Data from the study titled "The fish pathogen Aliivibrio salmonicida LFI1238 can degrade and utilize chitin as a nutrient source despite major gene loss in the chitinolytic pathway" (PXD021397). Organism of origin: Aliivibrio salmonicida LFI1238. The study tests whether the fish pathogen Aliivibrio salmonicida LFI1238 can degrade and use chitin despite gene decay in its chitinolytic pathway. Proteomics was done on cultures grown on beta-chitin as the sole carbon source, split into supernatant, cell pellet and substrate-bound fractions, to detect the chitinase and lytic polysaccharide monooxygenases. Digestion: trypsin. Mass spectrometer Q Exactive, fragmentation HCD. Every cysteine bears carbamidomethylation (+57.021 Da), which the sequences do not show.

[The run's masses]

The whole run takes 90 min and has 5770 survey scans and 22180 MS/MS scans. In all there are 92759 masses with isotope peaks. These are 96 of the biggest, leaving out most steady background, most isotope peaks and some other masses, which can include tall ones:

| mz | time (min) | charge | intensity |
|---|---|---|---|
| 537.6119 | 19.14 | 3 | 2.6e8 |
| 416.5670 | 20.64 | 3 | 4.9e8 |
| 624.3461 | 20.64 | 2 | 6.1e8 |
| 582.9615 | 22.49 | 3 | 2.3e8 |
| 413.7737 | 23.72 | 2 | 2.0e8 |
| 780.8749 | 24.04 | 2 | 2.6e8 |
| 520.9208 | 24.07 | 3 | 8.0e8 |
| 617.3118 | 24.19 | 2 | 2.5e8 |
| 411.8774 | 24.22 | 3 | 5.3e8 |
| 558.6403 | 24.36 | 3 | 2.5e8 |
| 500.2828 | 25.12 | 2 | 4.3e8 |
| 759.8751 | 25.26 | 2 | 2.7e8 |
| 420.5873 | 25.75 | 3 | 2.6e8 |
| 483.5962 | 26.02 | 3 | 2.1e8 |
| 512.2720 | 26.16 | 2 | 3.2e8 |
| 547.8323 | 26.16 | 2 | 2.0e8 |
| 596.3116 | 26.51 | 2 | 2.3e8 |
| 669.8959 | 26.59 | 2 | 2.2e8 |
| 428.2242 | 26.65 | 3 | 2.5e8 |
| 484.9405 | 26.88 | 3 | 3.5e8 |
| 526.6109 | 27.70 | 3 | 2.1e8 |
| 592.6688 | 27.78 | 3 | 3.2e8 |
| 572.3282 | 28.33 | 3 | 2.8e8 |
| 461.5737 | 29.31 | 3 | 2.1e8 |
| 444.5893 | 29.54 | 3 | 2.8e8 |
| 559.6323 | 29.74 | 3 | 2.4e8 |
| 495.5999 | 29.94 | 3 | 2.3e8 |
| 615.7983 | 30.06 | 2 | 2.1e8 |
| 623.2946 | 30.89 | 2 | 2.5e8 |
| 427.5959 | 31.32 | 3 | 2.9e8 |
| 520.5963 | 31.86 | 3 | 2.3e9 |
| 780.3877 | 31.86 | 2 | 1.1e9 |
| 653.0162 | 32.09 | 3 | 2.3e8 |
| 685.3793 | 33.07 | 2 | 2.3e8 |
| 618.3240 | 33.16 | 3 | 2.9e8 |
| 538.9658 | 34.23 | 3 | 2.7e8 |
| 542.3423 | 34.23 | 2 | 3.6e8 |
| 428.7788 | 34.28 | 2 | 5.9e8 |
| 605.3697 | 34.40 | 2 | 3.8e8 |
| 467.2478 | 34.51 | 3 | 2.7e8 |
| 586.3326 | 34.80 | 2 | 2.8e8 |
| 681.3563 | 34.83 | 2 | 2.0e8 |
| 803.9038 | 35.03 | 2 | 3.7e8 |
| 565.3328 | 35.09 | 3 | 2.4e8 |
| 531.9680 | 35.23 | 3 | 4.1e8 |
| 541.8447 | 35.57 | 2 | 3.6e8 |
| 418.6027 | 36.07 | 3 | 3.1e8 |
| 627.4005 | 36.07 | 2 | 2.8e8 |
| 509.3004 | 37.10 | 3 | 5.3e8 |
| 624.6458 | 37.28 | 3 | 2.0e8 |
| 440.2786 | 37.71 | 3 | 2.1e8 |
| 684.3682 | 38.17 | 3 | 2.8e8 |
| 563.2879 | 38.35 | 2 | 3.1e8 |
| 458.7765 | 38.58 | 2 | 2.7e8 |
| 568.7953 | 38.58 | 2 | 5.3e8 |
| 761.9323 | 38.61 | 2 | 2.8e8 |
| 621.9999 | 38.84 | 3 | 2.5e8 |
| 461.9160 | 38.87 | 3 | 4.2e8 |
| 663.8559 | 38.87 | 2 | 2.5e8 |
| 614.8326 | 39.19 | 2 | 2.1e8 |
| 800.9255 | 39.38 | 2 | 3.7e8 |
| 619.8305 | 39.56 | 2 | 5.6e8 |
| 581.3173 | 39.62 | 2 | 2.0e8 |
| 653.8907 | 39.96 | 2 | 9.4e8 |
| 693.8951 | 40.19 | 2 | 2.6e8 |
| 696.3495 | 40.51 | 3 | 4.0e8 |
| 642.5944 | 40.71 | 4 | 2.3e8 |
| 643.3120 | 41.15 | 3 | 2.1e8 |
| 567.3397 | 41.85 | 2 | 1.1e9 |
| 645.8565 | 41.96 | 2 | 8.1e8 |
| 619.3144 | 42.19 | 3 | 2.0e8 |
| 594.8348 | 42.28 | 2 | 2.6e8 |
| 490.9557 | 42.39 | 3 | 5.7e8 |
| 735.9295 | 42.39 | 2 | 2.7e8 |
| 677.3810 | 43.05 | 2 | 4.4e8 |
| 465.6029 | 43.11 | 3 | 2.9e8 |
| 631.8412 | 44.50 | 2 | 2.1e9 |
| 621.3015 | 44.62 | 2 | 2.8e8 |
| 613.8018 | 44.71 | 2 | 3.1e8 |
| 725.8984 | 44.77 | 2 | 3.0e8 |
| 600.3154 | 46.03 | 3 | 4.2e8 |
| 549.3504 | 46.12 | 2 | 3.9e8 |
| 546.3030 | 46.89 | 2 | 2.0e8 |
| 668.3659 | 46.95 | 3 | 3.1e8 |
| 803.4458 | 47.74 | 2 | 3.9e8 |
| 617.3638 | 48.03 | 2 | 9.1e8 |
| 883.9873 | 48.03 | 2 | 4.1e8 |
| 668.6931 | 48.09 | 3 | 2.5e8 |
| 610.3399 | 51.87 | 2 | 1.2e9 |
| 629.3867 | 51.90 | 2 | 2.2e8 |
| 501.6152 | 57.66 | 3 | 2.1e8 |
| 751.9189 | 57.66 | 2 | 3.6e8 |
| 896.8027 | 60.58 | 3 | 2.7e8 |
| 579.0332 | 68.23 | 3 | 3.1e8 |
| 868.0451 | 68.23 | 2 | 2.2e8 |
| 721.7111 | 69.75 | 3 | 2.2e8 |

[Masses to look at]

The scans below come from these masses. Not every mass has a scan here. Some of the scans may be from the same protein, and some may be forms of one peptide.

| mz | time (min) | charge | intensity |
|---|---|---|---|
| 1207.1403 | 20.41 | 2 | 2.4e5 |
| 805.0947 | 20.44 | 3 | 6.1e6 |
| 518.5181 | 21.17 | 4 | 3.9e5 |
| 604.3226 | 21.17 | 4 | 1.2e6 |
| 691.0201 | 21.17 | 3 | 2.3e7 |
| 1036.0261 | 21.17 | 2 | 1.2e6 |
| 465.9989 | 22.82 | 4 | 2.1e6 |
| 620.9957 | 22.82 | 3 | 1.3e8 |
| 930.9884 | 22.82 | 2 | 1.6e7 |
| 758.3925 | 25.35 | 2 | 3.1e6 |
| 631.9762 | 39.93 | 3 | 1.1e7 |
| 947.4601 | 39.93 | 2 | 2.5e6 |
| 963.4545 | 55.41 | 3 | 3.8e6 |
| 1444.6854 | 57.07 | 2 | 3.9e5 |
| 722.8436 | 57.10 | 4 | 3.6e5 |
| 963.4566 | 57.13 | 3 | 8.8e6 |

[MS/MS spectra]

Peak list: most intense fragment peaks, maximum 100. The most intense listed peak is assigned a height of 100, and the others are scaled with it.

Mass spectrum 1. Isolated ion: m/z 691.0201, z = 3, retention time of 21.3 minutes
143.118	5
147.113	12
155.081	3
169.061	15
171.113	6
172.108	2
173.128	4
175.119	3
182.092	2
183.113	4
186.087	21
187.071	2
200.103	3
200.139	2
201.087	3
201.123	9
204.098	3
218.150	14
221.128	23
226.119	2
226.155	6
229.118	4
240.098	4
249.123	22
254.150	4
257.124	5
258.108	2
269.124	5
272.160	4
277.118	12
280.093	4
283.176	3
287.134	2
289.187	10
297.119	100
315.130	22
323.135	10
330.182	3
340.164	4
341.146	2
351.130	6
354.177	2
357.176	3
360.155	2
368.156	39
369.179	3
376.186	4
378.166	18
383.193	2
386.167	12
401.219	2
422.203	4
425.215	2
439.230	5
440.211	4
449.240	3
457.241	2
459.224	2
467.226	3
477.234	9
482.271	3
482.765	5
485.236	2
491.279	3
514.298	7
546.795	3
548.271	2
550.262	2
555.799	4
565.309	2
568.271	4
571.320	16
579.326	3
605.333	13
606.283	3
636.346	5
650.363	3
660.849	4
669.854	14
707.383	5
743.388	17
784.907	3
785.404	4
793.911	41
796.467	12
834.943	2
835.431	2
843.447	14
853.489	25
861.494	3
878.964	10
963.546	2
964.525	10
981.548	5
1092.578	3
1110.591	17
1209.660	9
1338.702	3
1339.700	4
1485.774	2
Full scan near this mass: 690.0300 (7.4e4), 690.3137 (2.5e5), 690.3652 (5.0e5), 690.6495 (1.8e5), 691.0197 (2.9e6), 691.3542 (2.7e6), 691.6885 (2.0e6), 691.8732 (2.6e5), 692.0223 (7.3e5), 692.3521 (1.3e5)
Peptide: EGQAVTFEVEQGPKGPQAAK
Assignment confidence: 99%
Annotation:
int AV-28	143.118
y1	147.113
int GP	155.081
b2-18	169.061
int AV	171.113
int QA-28	172.108
int GQ	186.087
b2	187.071
int QA	200.103
y2-18	200.139
y2-17	201.123
y2	218.150
int TF-28	221.128
int PQ	226.119
int PK	226.155
int EV	229.118
int EQ-18	240.098
int TF	249.123
int GQA	257.124
int EQ	258.108
y3-17	272.160
int FE	277.118
int GPK	283.176
a3	287.134
y3	289.187
b3-18	297.119
b3	315.130
int GPQA	354.177
int VEQ	357.176
int TFE-18	360.155
b4-18	368.156
int FEV	376.186
int TFE	378.166
b4	386.167
a5	457.241
b5-18	467.226
int VTFE	477.234
y10-17(2+)	482.765
b5	485.236
y10(2+)	491.279
y5	514.298
y11-18(2+)	546.795
y11(2+)	555.799
b6-18	568.271
y6	571.320
int PKGPQA	579.326
y12(2+)	605.333
y13-18(2+)	660.849
y13(2+)	669.854
y14(2+)	743.388
y15-18(2+)	784.907
y15-17(2+)	785.404
y15(2+)	793.911
y8	796.467
y16(2+)	843.447
y9	853.489
y17(2+)	878.964
y10-17	964.525
y10	981.548
y11-18	1092.578
y11	1110.591
y12	1209.660
y13	1338.702
y13 isotope	1339.700
y14	1485.774

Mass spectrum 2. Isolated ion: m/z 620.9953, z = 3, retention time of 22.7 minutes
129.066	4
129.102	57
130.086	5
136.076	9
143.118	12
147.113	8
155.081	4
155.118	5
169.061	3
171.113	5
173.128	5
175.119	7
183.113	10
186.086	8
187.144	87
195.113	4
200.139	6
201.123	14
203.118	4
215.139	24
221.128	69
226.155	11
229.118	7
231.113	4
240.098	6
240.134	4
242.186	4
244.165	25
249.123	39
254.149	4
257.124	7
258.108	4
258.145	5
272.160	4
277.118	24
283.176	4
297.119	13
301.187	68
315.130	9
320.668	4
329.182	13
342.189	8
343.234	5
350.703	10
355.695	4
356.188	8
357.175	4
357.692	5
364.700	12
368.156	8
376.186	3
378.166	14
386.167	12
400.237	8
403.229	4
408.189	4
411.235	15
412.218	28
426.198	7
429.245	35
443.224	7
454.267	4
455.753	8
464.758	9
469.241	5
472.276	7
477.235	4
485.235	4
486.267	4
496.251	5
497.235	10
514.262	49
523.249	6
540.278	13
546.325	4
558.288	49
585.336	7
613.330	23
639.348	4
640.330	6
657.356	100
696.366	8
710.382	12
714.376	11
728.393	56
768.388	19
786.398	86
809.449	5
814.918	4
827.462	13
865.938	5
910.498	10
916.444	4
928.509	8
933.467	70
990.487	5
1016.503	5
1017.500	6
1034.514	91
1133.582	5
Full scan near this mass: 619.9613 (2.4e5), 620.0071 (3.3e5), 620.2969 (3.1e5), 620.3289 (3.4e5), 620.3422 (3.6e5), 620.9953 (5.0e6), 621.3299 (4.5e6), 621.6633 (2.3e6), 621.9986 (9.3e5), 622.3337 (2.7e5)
Peptide: TLKEGQAVTFEVEQGPK
Assignment confidence: 99%
Annotation:
y1-18	129.102
y1-17	130.086
int AV-28	143.118
y1	147.113
int GP	155.081
int AV	171.113
int VT-28	173.128
int VT-18	183.113
int GQ	186.086
a2	187.144
int VT	201.123
b2	215.139
int TF-28	221.128
y2-18	226.155
int EV	229.118
int TF-18	231.113
int EQ-18	240.098
int KE-18	240.134
int LK	242.186
y2	244.165
int TF	249.123
int AVT-18	254.149
int GQA	257.124
int EQ	258.108
int KE	258.145
int AVT	272.160
int FE	277.118
y3-18	283.176
int EGQ-18	297.119
y3	301.187
int EGQ	315.130
b6-17(2+)	320.668
b6(2+)	329.182
b3	343.234
b7-18(2+)	355.695
b7-17(2+)	356.188
int VEQ	357.175
b7(2+)	364.700
int FEV	376.186
int TFE	378.166
int EGQA	386.167
y4-18	411.235
y4-17	412.218
y4	429.245
int KEGQ	443.224
b4-18	454.267
b9-18(2+)	455.753
b9(2+)	464.758
b4	472.276
int VTFE	477.235
y5-18	540.278
y5	558.288
b6-18	639.348
b6-17	640.330
b6	657.356
b7-18	710.382
b7	728.393
y7-18	768.388
y7	786.398
b8-18	809.449
y15-18(2+)	814.918
b8	827.462
b9-18	910.498
y8-17	916.444
b9	928.509
y8	933.467
y9-18	1016.503
y9-18 isotope	1017.500
y9	1034.514
y10	1133.582

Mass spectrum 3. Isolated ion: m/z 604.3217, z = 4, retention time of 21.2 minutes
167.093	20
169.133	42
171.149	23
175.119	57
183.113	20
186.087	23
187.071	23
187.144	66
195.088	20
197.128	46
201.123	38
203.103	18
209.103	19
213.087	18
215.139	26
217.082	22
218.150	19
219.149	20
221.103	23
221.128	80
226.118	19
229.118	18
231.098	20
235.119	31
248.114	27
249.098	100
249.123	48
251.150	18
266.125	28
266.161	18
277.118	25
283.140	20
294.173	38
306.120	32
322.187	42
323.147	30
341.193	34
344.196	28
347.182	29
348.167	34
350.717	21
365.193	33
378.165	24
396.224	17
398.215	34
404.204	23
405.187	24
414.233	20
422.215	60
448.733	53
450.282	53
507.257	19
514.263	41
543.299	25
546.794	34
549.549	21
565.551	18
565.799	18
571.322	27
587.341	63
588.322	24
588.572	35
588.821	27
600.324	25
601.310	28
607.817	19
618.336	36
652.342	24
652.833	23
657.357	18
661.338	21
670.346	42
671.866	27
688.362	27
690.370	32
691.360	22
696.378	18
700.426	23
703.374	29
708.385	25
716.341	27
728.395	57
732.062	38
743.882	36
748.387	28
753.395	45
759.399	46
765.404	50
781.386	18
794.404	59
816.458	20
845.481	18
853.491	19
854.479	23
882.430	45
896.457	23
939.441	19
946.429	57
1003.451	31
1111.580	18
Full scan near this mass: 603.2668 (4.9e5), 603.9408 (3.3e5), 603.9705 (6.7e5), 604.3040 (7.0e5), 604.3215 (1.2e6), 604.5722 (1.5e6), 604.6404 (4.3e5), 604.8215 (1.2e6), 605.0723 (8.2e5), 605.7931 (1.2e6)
Against scan 1, this peptide measures about 343.22 Da heavier. Recurring here: that scan's y2, y6 and y9.
Peptide: TLKEGQAVTFEVEQ(+0.98)GPKGPQAAK
Assignment confidence: 90%
Annotation:
a2	187.144
b2-18	197.128
y2-17	201.123
b2	215.139
y2	218.150
y8(3+)	266.161
b8(2+)	414.233
y6	571.322
b12(2+)	652.342
b6	657.357
y13-18(2+)	661.338
y13(2+)	670.346
b7	728.395
y14(2+)	743.882
b14(2+)	781.386
y15(2+)	794.404
y9	853.491
y11	1111.580

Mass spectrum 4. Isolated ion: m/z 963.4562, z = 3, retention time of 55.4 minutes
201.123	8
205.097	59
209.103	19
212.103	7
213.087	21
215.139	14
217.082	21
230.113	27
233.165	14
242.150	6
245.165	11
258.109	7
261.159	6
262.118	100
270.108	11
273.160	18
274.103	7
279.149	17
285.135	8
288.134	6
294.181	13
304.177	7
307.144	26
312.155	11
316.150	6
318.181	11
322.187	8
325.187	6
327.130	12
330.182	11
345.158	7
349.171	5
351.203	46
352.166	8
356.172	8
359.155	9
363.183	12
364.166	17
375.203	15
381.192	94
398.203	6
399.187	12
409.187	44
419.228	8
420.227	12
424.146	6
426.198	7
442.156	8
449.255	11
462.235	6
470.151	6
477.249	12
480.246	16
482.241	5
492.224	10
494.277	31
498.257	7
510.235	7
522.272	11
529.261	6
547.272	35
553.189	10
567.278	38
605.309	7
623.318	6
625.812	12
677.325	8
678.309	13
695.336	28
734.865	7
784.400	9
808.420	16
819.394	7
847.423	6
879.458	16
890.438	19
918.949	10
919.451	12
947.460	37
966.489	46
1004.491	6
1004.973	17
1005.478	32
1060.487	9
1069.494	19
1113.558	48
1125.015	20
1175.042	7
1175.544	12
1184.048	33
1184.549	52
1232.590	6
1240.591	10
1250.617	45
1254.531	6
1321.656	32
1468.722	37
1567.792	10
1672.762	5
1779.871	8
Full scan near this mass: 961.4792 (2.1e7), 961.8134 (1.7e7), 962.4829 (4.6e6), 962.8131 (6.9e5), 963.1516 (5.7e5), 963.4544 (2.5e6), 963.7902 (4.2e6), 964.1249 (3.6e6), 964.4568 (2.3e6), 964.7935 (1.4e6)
Peptide: GFGFITQEN(+0.98)GGPDVFAHFSAIQSEGFK
Assignment confidence: 99%
Annotation:
b2	205.097
int AH	209.103
int GGP	212.103
int PD	213.087
int IT	215.139
int SE	217.082
int TQ	230.113
int FI-28	233.165
int IQ	242.150
int QE	258.109
int FI	261.159
b3	262.118
int GPD	270.108
int SEG	274.103
int HF	285.135
y2	294.181
int PDV	312.155
int GFI	318.181
int N(+0.98)GGP	327.130
y3	351.203
int FGF	352.166
int FAH	356.172
int TQE	359.155
a4	381.192
b4	409.187
int GFIT	419.228
y4-18	462.235
y4	480.246
a5	494.277
b5	522.272
y5	567.278
b6-18	605.309
b6	623.318
y11(2+)	625.812
y6-18	677.325
y6-17	678.309
y6	695.336
y13(2+)	734.865
y14(2+)	784.400
y7	808.420
y8	879.458
y16(2+)	890.438
y17(2+)	918.949
y17(2+) isotope	919.451
y18(2+)	947.460
y9	966.489
y19(2+)	1004.973
y19(2+) isotope	1005.478
y20-18(2+)	1060.487
y20(2+)	1069.494
y10	1113.558
y21-17(2+)	1125.015
y22-18(2+)	1175.042
y22-17(2+)	1175.544
y22(2+)	1184.048
y22(2+) isotope	1184.549
y23(2+)	1240.591
y11	1250.617
y12	1321.656
y13	1468.722
y14	1567.792
y16	1779.871

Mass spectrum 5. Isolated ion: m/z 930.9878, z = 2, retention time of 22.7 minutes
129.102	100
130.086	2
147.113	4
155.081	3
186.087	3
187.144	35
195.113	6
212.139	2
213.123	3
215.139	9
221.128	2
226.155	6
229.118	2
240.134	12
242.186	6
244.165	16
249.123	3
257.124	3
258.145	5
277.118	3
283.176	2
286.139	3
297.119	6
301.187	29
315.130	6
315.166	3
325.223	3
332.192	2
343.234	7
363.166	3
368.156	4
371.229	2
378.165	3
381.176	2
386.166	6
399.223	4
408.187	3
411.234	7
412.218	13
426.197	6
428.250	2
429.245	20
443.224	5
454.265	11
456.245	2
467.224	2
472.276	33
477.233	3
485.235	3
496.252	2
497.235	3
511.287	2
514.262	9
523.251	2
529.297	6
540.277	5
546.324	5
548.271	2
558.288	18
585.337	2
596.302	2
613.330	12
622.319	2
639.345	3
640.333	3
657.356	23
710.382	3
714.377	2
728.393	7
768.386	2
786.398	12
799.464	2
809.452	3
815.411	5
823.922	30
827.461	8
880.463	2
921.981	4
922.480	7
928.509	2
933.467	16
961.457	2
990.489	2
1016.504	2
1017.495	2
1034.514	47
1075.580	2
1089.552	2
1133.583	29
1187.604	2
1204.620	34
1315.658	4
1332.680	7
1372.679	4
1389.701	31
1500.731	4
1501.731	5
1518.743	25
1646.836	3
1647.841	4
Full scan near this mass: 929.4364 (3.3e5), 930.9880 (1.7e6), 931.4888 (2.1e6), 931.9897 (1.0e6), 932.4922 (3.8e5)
Same neutral mass as scan 2, in a different charge state and at about the same time. Recurring here: scan 2's y2, y3, y4, y5, y7, y8, y9 and y10.
Peptide: TLKEGQAVTFEVEQGPK
Assignment confidence: 99%
Annotation:
y1-18	129.102
y1-17	130.086
y1	147.113
int GP	155.081
int GQ	186.087
a2	187.144
b2	215.139
int TF-28	221.128
y2-18	226.155
int EV	229.118
int KE-18	240.134
int LK	242.186
y2	244.165
int TF	249.123
int GQA	257.124
int KE	258.145
int FE	277.118
y3-18	283.176
int EGQ-18	297.119
y3	301.187
int EGQ	315.130
int KEG	315.166
b3-18	325.223
b3	343.234
int LKE	371.229
int TFE	378.165
int EGQA	386.166
y4-18	411.234
y4-17	412.218
int LKEG	428.250
y4	429.245
int KEGQ	443.224
b4-18	454.265
b9-17(2+)	456.245
b4	472.276
int VTFE	477.233
b5-18	511.287
b5	529.297
y5-18	540.277
y5	558.288
b6-18	639.345
b6-17	640.333
b6	657.356
b7-18	710.382
b7	728.393
y7-18	768.386
y7	786.398
a8	799.464
b8-18	809.452
y15-17(2+)	815.411
y15(2+)	823.922
b8	827.461
y16(2+)	880.463
precursor-18(2+)	921.981
precursor-17(2+)	922.480
b9	928.509
y8	933.467
y9-18	1016.504
y9-17	1017.495
y9	1034.514
b10	1075.580
y10	1133.583
b11-17	1187.604
b11	1204.620
y12-17	1315.658
y12	1332.680
y13-17	1372.679
y13	1389.701
y14-18	1500.731
y14-18 isotope	1501.731
y14	1518.743
y15	1646.836
y15 isotope	1647.841

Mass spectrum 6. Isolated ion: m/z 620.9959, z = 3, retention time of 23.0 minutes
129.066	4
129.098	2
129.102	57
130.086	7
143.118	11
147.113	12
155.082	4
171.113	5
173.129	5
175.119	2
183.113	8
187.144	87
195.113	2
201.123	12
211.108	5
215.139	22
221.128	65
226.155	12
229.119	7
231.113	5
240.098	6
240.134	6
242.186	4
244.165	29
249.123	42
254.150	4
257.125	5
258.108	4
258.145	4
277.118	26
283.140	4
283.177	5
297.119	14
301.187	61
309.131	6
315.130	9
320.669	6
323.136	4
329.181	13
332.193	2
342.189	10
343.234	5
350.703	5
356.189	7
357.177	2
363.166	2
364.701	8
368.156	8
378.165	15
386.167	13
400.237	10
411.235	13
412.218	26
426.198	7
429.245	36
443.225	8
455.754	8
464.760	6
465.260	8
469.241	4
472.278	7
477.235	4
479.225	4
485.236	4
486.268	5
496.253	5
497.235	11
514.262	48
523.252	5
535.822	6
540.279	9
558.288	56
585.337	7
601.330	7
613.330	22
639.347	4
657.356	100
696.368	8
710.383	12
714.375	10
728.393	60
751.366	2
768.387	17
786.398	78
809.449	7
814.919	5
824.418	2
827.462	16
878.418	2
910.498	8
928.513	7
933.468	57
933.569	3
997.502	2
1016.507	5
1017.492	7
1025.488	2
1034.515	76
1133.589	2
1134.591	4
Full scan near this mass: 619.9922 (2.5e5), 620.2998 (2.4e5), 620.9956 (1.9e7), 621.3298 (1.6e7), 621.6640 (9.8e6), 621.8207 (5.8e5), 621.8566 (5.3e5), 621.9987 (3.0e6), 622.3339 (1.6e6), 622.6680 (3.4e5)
Same precursor as scan 2 and at about the same time. Shared peaks include that scan's y2, y3, y4, y5, y7, y8, y9 and y10.
Peptide: TLKEGQAVTFEVEQGPK
Assignment confidence: 99%
Annotation:
y1-18	129.102
y1-17	130.086
int AV-28	143.118
y1	147.113
int GP	155.082
int AV	171.113
int VT-28	173.129
int VT-18	183.113
a2	187.144
int VT	201.123
int EV-18	211.108
b2	215.139
int TF-28	221.128
y2-18	226.155
int EV	229.119
int TF-18	231.113
int EQ-18	240.098
int KE-18	240.134
int LK	242.186
y2	244.165
int TF	249.123
int GQA	257.125
int EQ	258.108
int KE	258.145
int FE	277.118
int QGP	283.140
y3-18	283.177
int EGQ-18	297.119
y3	301.187
int EGQ	315.130
b6-17(2+)	320.669
b6(2+)	329.181
b3	343.234
b7-17(2+)	356.189
int VEQ	357.177
b7(2+)	364.701
int TFE	378.165
int EGQA	386.167
y4-18	411.235
y4-17	412.218
y4	429.245
int KEGQ	443.225
b9-18(2+)	455.754
b9(2+)	464.760
b4	472.278
int VTFE	477.235
y5-18	540.279
y5	558.288
b6-18	639.347
b6	657.356
b7-18	710.383
b7	728.393
y14-17(2+)	751.366
y7-18	768.387
y7	786.398
b8-18	809.449
y15-18(2+)	814.919
b8	827.462
b9-18	910.498
b9	928.513
y8	933.468
y9-18	1016.507
y9-17	1017.492
y9	1034.515
y10	1133.589

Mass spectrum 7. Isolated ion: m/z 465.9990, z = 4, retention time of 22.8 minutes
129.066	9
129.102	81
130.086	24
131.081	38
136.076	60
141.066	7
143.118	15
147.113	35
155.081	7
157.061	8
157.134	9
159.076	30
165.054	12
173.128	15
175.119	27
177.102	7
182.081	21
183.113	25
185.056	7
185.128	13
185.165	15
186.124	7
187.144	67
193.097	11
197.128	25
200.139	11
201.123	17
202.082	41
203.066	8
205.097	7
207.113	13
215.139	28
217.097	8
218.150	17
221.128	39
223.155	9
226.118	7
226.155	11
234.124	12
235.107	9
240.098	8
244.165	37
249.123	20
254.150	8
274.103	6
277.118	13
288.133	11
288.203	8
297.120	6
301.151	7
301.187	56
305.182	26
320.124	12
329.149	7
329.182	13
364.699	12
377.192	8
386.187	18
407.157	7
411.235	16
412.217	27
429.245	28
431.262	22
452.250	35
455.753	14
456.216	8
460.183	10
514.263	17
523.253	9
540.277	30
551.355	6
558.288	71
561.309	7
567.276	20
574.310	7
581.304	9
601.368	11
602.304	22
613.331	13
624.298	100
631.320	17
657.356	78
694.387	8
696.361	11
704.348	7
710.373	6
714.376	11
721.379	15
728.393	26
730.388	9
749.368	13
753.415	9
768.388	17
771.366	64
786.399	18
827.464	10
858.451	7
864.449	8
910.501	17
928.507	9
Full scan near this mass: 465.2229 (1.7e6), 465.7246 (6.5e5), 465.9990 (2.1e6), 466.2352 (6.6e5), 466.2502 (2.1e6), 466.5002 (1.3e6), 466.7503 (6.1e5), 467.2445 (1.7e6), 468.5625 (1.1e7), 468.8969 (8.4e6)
Same neutral mass as scan 6, at another charge and at about the same time. The peaks in common include scan 6's b8, b9, y1, y2, y3, y4, y5 and y7.
Peptide: TLKEGQAVTFEVEQGPK
Assignment confidence: 99%
Annotation:
y1-18	129.102
y1-17	130.086
y1	147.113
a2	187.144
b2-18	197.128
b2	215.139
y2-18	226.155
y2	244.165
y3	301.187
b6(2+)	329.182
b7(2+)	364.699
y4-18	411.235
y4-17	412.217
y4	429.245
b9-18(2+)	455.753
y5-18	540.277
y5	558.288
b6	657.356
b7	728.393
y7-18	768.388
y7	786.399
b8	827.464
b9-18	910.501
b9	928.507
Another precursor seems to contribute: GTFGDFSAK, charge 2, m/z 465.22; its peaks: b2 159.076, y2 218.150, y3 305.182, y4 452.250, y5 567.276, y6 624.298, y7 771.366

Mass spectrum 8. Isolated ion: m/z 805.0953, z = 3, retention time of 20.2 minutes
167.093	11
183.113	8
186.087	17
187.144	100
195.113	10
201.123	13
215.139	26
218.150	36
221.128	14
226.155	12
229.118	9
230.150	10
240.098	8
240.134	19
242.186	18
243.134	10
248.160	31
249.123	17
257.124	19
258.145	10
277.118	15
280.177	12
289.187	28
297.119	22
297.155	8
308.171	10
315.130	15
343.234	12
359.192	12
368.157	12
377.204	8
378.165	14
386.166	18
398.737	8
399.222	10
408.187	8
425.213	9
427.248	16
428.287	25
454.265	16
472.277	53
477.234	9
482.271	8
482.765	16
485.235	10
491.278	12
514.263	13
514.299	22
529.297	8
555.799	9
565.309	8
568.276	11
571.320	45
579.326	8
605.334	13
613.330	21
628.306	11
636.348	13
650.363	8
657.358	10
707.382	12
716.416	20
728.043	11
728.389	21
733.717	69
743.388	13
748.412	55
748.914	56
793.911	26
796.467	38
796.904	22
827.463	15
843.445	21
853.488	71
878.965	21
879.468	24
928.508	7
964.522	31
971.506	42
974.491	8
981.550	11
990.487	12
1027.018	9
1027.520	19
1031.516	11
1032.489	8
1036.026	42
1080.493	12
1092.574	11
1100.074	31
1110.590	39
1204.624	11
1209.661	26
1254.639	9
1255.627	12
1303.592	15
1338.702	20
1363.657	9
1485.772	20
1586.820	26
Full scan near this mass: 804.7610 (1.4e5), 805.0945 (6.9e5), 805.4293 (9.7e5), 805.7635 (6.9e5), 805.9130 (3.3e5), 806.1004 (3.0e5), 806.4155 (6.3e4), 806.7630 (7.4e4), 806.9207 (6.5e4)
Relative to scan 3, the neutral mass is about 0.99 Da lighter. The peaks in common include that scan's b2, b6, b7, y2, y6 and y9. Moved by the same mass, divided by the ion's charge: that scan's y11 to 1110.590, y14(2+) to 743.388, y15(2+) to 793.911.
Peptide: TLKEGQAVTFEVEQGPKGPQAAK
Assignment confidence: 99%
Annotation:
int GQ	186.087
a2	187.144
y2-17	201.123
b2	215.139
y2	218.150
int TF-28	221.128
int PK	226.155
int EV	229.118
int KE-28	230.150
int KE-18	240.134
int LK	242.186
int TF	249.123
int GQA	257.124
int KE	258.145
int FE	277.118
y3	289.187
int EGQ-18	297.119
int PQA	297.155
int EGQ	315.130
b3	343.234
int TFE	378.165
int EGQA	386.166
y8(2+)	398.737
y9(2+)	427.248
b4-18	454.265
b4	472.277
int VTFE	477.234
y10-17(2+)	482.765
y10(2+)	491.278
y5	514.299
b5	529.297
y11(2+)	555.799
y6	571.320
int PKGPQA	579.326
y12(2+)	605.334
b6	657.358
b7	728.389
y21(3+)	733.717
y14(2+)	743.388
y15(2+)	793.911
y8	796.467
b8	827.463
y16(2+)	843.445
y9	853.488
y17(2+)	878.965
y17(2+) isotope	879.468
b9	928.508
y10-17	964.522
y19(2+)	971.506
y10	981.550
y20-18(2+)	1027.018
y20-17(2+)	1027.520
y20(2+)	1036.026
y11-18	1092.574
y21(2+)	1100.074
y11	1110.590
b11	1204.624
y12	1209.661
y13	1338.702
y14	1485.772
y15	1586.820
Another precursor seems to contribute: ELISHGHDVFVETK, charge 2, m/z 805.91; its peaks: b2 243.134, y2 248.160, y3 377.204, y8 974.491, y9 1031.516, b12 1363.657

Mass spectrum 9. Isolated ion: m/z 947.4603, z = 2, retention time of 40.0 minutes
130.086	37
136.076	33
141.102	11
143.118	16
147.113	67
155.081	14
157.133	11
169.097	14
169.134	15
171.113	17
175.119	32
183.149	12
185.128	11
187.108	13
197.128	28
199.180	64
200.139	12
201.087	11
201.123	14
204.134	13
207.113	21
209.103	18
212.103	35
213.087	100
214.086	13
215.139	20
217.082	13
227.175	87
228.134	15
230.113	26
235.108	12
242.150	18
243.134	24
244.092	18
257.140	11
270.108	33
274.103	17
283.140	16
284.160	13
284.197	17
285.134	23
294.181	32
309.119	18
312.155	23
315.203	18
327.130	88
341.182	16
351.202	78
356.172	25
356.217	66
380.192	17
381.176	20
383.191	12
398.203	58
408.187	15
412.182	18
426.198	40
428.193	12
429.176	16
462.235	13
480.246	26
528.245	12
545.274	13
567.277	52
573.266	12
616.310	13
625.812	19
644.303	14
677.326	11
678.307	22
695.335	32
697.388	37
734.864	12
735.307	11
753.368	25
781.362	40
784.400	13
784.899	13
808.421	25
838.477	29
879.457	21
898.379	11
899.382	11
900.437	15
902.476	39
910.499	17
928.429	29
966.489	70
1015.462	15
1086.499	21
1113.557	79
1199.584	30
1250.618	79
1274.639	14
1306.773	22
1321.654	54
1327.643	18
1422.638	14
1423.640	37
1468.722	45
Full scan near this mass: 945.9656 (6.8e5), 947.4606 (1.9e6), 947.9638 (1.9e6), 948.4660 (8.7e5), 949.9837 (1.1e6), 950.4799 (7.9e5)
Compared with scan 4, this peptide measures about 994.44 Da lighter. Shared peaks include scan 4's y9, y10, y11, y11(2+), y12, y13, y13(2+) and y14(2+).
Peptide: GGPDVFAHFSAIQSEGFK
Assignment confidence: 99%
Annotation:
y1-17	130.086
y1	147.113
int GP	155.081
int AI-28	157.133
int AI	185.128
int FS-28	207.113
int AH	209.103
b3	212.103
int PD	213.087
int SE	217.082
int FS	235.108
int IQ	242.150
int HF-28	257.140
int GPD	270.108
int SEG	274.103
int HF	285.134
y2	294.181
b4-18	309.119
int PDV	312.155
b4	327.130
y3	351.202
int FAH	356.172
a5	398.203
b5-18	408.187
b5	426.198
y4-18	462.235
y4	480.246
a6	545.274
y5	567.277
b6	573.266
a7	616.310
y11(2+)	625.812
b7	644.303
y6-18	677.326
y6-17	678.307
y6	695.335
y13(2+)	734.864
a8	753.368
b8	781.362
y14(2+)	784.400
y14(2+) isotope	784.899
y7	808.421
y8	879.457
a9	900.437
b9	928.429
y9	966.489
b10	1015.462
b11	1086.499
y10	1113.557
b12	1199.584
y11	1250.618
y12	1321.654
b13	1327.643
y13	1468.722

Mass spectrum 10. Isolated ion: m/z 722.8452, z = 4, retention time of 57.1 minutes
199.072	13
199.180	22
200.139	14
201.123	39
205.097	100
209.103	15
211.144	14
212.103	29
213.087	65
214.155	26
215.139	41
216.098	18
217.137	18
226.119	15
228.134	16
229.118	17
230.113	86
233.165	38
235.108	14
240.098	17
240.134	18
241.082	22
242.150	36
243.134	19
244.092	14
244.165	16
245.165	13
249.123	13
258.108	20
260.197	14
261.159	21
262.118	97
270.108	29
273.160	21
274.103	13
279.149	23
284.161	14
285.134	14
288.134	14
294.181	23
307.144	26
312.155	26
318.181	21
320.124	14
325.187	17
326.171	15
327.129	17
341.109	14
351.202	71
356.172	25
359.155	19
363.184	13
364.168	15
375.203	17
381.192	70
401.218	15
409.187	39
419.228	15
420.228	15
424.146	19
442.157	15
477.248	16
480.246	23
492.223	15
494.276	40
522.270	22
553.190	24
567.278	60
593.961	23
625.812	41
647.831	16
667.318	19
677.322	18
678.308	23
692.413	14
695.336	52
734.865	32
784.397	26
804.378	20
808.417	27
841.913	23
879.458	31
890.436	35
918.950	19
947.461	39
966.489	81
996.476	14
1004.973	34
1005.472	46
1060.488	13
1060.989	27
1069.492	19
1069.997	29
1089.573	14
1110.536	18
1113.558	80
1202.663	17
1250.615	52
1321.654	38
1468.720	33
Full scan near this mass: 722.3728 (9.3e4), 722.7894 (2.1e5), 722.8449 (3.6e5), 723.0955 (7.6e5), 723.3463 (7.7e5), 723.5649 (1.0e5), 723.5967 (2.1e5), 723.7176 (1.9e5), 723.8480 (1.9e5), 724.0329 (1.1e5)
The same neutral mass as scan 4, at another charge, but 2 min later. Shared peaks include scan 4's y13, y13(2+), y14(2+), y16(2+), y17(2+), y18(2+), y19(2+) and y20(2+).
Peptide: GFGFITQEN(+0.98)GGPDVFAHFSAIQSEGFK
Assignment confidence: 90%
Annotation:
b2	205.097
int AH	209.103
int GGP	212.103
int PD	213.087
int IQ-28	214.155
int IT	215.139
int QS	216.098
int TQ	230.113
int FI-28	233.165
int FS	235.108
int QE-18	240.098
int IQ	242.150
int QE	258.108
int FI	261.159
b3	262.118
int GPD	270.108
int SEG	274.103
int HF	285.134
y2	294.181
int PDV	312.155
int GFI	318.181
int N(+0.98)GGP	327.129
y3	351.202
int FAH	356.172
int TQE	359.155
a4	381.192
b4	409.187
int GFIT	419.228
y4	480.246
a5	494.276
b5	522.270
y5	567.278
y16(3+)	593.961
y11(2+)	625.812
int PDVFAH	667.318
y6-18	677.322
y6-17	678.308
y6	695.336
y13(2+)	734.865
y14(2+)	784.397
y7	808.417
y15(2+)	841.913
y8	879.458
y16(2+)	890.436
y17(2+)	918.950
y18(2+)	947.461
y9	966.489
y19(2+)	1004.973
y19(2+) isotope	1005.472
y20-18(2+)	1060.488
y20-17(2+)	1060.989
y20(2+)	1069.492
y20(2+) isotope	1069.997
y10	1113.558
y11	1250.615
y12	1321.654
y13	1468.720

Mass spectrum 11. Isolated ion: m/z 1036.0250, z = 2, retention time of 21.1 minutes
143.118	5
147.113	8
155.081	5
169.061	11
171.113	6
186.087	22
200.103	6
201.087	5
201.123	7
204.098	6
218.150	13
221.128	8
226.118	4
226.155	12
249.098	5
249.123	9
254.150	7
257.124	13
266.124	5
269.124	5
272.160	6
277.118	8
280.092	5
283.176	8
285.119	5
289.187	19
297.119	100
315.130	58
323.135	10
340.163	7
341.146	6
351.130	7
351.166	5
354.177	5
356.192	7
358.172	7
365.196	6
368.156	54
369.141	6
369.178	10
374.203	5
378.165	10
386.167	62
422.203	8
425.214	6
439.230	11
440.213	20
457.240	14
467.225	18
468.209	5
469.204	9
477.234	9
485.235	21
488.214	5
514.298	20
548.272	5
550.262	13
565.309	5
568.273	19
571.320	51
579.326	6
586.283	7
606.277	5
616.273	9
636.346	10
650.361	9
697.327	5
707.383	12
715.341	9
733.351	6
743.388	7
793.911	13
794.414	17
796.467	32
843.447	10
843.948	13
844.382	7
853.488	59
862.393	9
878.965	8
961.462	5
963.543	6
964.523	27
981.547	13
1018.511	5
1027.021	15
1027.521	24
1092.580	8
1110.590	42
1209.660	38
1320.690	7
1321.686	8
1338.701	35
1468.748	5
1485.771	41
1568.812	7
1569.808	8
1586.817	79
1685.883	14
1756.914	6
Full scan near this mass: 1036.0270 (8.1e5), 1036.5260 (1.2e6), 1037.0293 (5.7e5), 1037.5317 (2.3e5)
Same neutral mass as scan 1, at another charge and at about the same time. Shared peaks include that scan's y11, y12, y13, y14, y14(2+), y15(2+), y16(2+) and y17(2+).
Peptide: EGQAVTFEVEQGPKGPQAAK
Assignment confidence: 99%
Annotation:
int AV-28	143.118
y1	147.113
int GP	155.081
b2-18	169.061
int AV	171.113
int GQ	186.087
int QA	200.103
y2-17	201.123
y2	218.150
int TF-28	221.128
int PQ	226.118
int PK	226.155
int TF	249.123
int GQA	257.124
y3-17	272.160
int FE	277.118
int GPK	283.176
y3	289.187
b3-18	297.119
b3	315.130
int GPQA	354.177
int GQAV	356.192
a4	358.172
b4-18	368.156
b4-17	369.141
int TFE	378.165
b4	386.167
a5	457.240
b5-18	467.225
b5-17	468.209
int VTFE	477.234
b5	485.235
y5	514.298
b6-18	568.273
y6	571.320
int PKGPQA	579.326
b6	586.283
b7-18	715.341
b7	733.351
y14(2+)	743.388
y15(2+)	793.911
y15(2+) isotope	794.414
y8	796.467
y16(2+)	843.447
y16(2+) isotope	843.948
b8-18	844.382
y9	853.488
b8	862.393
y17(2+)	878.965
b9	961.462
y10-17	964.523
y10	981.547
precursor-18(2+)	1027.021
precursor-17(2+)	1027.521
y11-18	1092.580
y11	1110.590
y12	1209.660
y13-18	1320.690
y13-17	1321.686
y13	1338.701
y14-17	1468.748
y14	1485.771
y15-18	1568.812
y15-18 isotope	1569.808
y15	1586.817
y16	1685.883
y17	1756.914

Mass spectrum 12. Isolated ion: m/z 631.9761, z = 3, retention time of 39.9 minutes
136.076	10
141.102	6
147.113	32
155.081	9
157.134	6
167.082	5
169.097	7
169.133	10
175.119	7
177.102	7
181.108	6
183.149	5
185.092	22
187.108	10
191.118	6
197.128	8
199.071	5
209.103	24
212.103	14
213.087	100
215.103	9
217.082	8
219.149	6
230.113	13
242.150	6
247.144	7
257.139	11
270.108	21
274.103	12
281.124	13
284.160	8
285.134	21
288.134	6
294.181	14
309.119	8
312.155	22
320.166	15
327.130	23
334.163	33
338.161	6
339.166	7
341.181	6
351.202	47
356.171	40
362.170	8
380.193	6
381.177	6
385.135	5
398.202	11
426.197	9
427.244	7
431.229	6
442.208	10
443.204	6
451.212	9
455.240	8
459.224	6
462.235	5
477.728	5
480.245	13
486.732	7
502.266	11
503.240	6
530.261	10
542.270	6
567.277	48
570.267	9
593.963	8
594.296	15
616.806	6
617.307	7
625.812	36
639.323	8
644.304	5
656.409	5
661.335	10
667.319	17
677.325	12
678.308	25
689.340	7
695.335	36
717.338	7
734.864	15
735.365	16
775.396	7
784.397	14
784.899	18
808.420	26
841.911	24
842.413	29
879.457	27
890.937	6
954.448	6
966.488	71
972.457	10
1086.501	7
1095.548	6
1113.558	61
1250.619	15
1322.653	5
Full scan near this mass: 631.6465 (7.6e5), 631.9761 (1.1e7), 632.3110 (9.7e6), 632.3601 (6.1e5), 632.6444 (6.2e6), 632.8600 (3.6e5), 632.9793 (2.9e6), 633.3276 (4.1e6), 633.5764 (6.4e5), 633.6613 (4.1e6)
Same neutral mass as scan 9, in a different charge state and at about the same time. Recurring here: scan 9's y7, y8, y9, y10, y11, y11(2+), y13(2+) and y14(2+).
Peptide: GGPDVFAHFSAIQSEGFK
Assignment confidence: 99%
Annotation:
y1	147.113
int GP	155.081
int AH-28	181.108
int PD-28	185.092
int DV-28	187.108
int SE-18	199.071
int AH	209.103
b3	212.103
int PD	213.087
int DV	215.103
int SE	217.082
int VF-28	219.149
int IQ	242.150
int VF	247.144
int HF-28	257.139
int GPD	270.108
int SEG	274.103
int HF	285.134
y2	294.181
b4-18	309.119
int PDV	312.155
b4	327.130
y6-18(2+)	339.166
y3	351.202
int FAH	356.171
int DVF	362.170
a5	398.202
b5	426.197
y8-18(2+)	431.229
int AHFS	443.204
int VFAH	455.240
int PDVF	459.224
y4-18	462.235
y4	480.245
int FAHF	503.240
int PDVFA	530.261
y5	567.277
y16(3+)	593.963
y16(3+) isotope	594.296
y11-18(2+)	616.806
y11-18(2+) isotope	617.307
y11(2+)	625.812
b7	644.304
y12(2+)	661.335
int PDVFAH	667.319
y6-18	677.325
y6-17	678.308
y6	695.335
y13(2+)	734.864
y13(2+) isotope	735.365
y14-18(2+)	775.396
y14(2+)	784.397
y14(2+) isotope	784.899
y7	808.420
y15(2+)	841.911
y15(2+) isotope	842.413
y8	879.457
y9	966.488
b11	1086.501
y10-18	1095.548
y10	1113.558
y11	1250.619

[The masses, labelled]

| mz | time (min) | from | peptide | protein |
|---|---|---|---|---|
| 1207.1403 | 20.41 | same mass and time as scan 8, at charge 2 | TLKEGQAVTFEVEQGPKGPQAAK | Cold shock-like protein (B6ERN5) |
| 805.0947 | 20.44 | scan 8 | TLKEGQAVTFEVEQGPKGPQAAK | Cold shock-like protein (B6ERN5) |
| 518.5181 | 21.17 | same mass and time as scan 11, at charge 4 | EGQAVTFEVEQGPKGPQAAK | Cold shock-like protein (B6ERN5) |
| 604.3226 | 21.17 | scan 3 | TLKEGQAVTFEVEQ(+0.98)GPKGPQAAK | Cold shock-like protein (B6ERN5) |
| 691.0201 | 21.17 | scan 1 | EGQAVTFEVEQGPKGPQAAK | Cold shock-like protein (B6ERN5) |
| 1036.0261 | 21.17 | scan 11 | EGQAVTFEVEQGPKGPQAAK | Cold shock-like protein (B6ERN5) |
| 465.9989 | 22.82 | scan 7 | TLKEGQAVTFEVEQGPK | Cold shock-like protein (B6ERN5) |
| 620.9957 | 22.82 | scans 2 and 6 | TLKEGQAVTFEVEQGPK | Cold shock-like protein (B6ERN5) |
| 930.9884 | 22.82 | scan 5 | TLKEGQAVTFEVEQGPK | Cold shock-like protein (B6ERN5) |
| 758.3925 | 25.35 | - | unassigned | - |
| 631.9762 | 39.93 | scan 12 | GGPDVFAHFSAIQSEGFK | Cold shock-like protein (B6ERN5) |
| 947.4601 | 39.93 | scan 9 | GGPDVFAHFSAIQSEGFK | Cold shock-like protein (B6ERN5) |
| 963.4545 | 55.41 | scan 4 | GFGFITQEN(+0.98)GGPDVFAHFSAIQSEGFK | Cold shock-like protein (B6ERN5) |
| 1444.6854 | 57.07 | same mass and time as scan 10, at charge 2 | GFGFITQEN(+0.98)GGPDVFAHFSAIQSEGFK | Cold shock-like protein (B6ERN5) |
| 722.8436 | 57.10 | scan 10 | GFGFITQEN(+0.98)GGPDVFAHFSAIQSEGFK | Cold shock-like protein (B6ERN5) |
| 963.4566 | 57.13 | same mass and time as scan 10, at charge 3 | GFGFITQEN(+0.98)GGPDVFAHFSAIQSEGFK | Cold shock-like protein (B6ERN5) |

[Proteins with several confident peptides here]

- Scans 1, 2, 3, 4, 5, 6, 7, 8, 9, 10, 11 and 12: 5 peptides of Cold shock-like protein (VSAL_II0614, B6ERN5). These scans cover residues 16-65 of its 69 residues.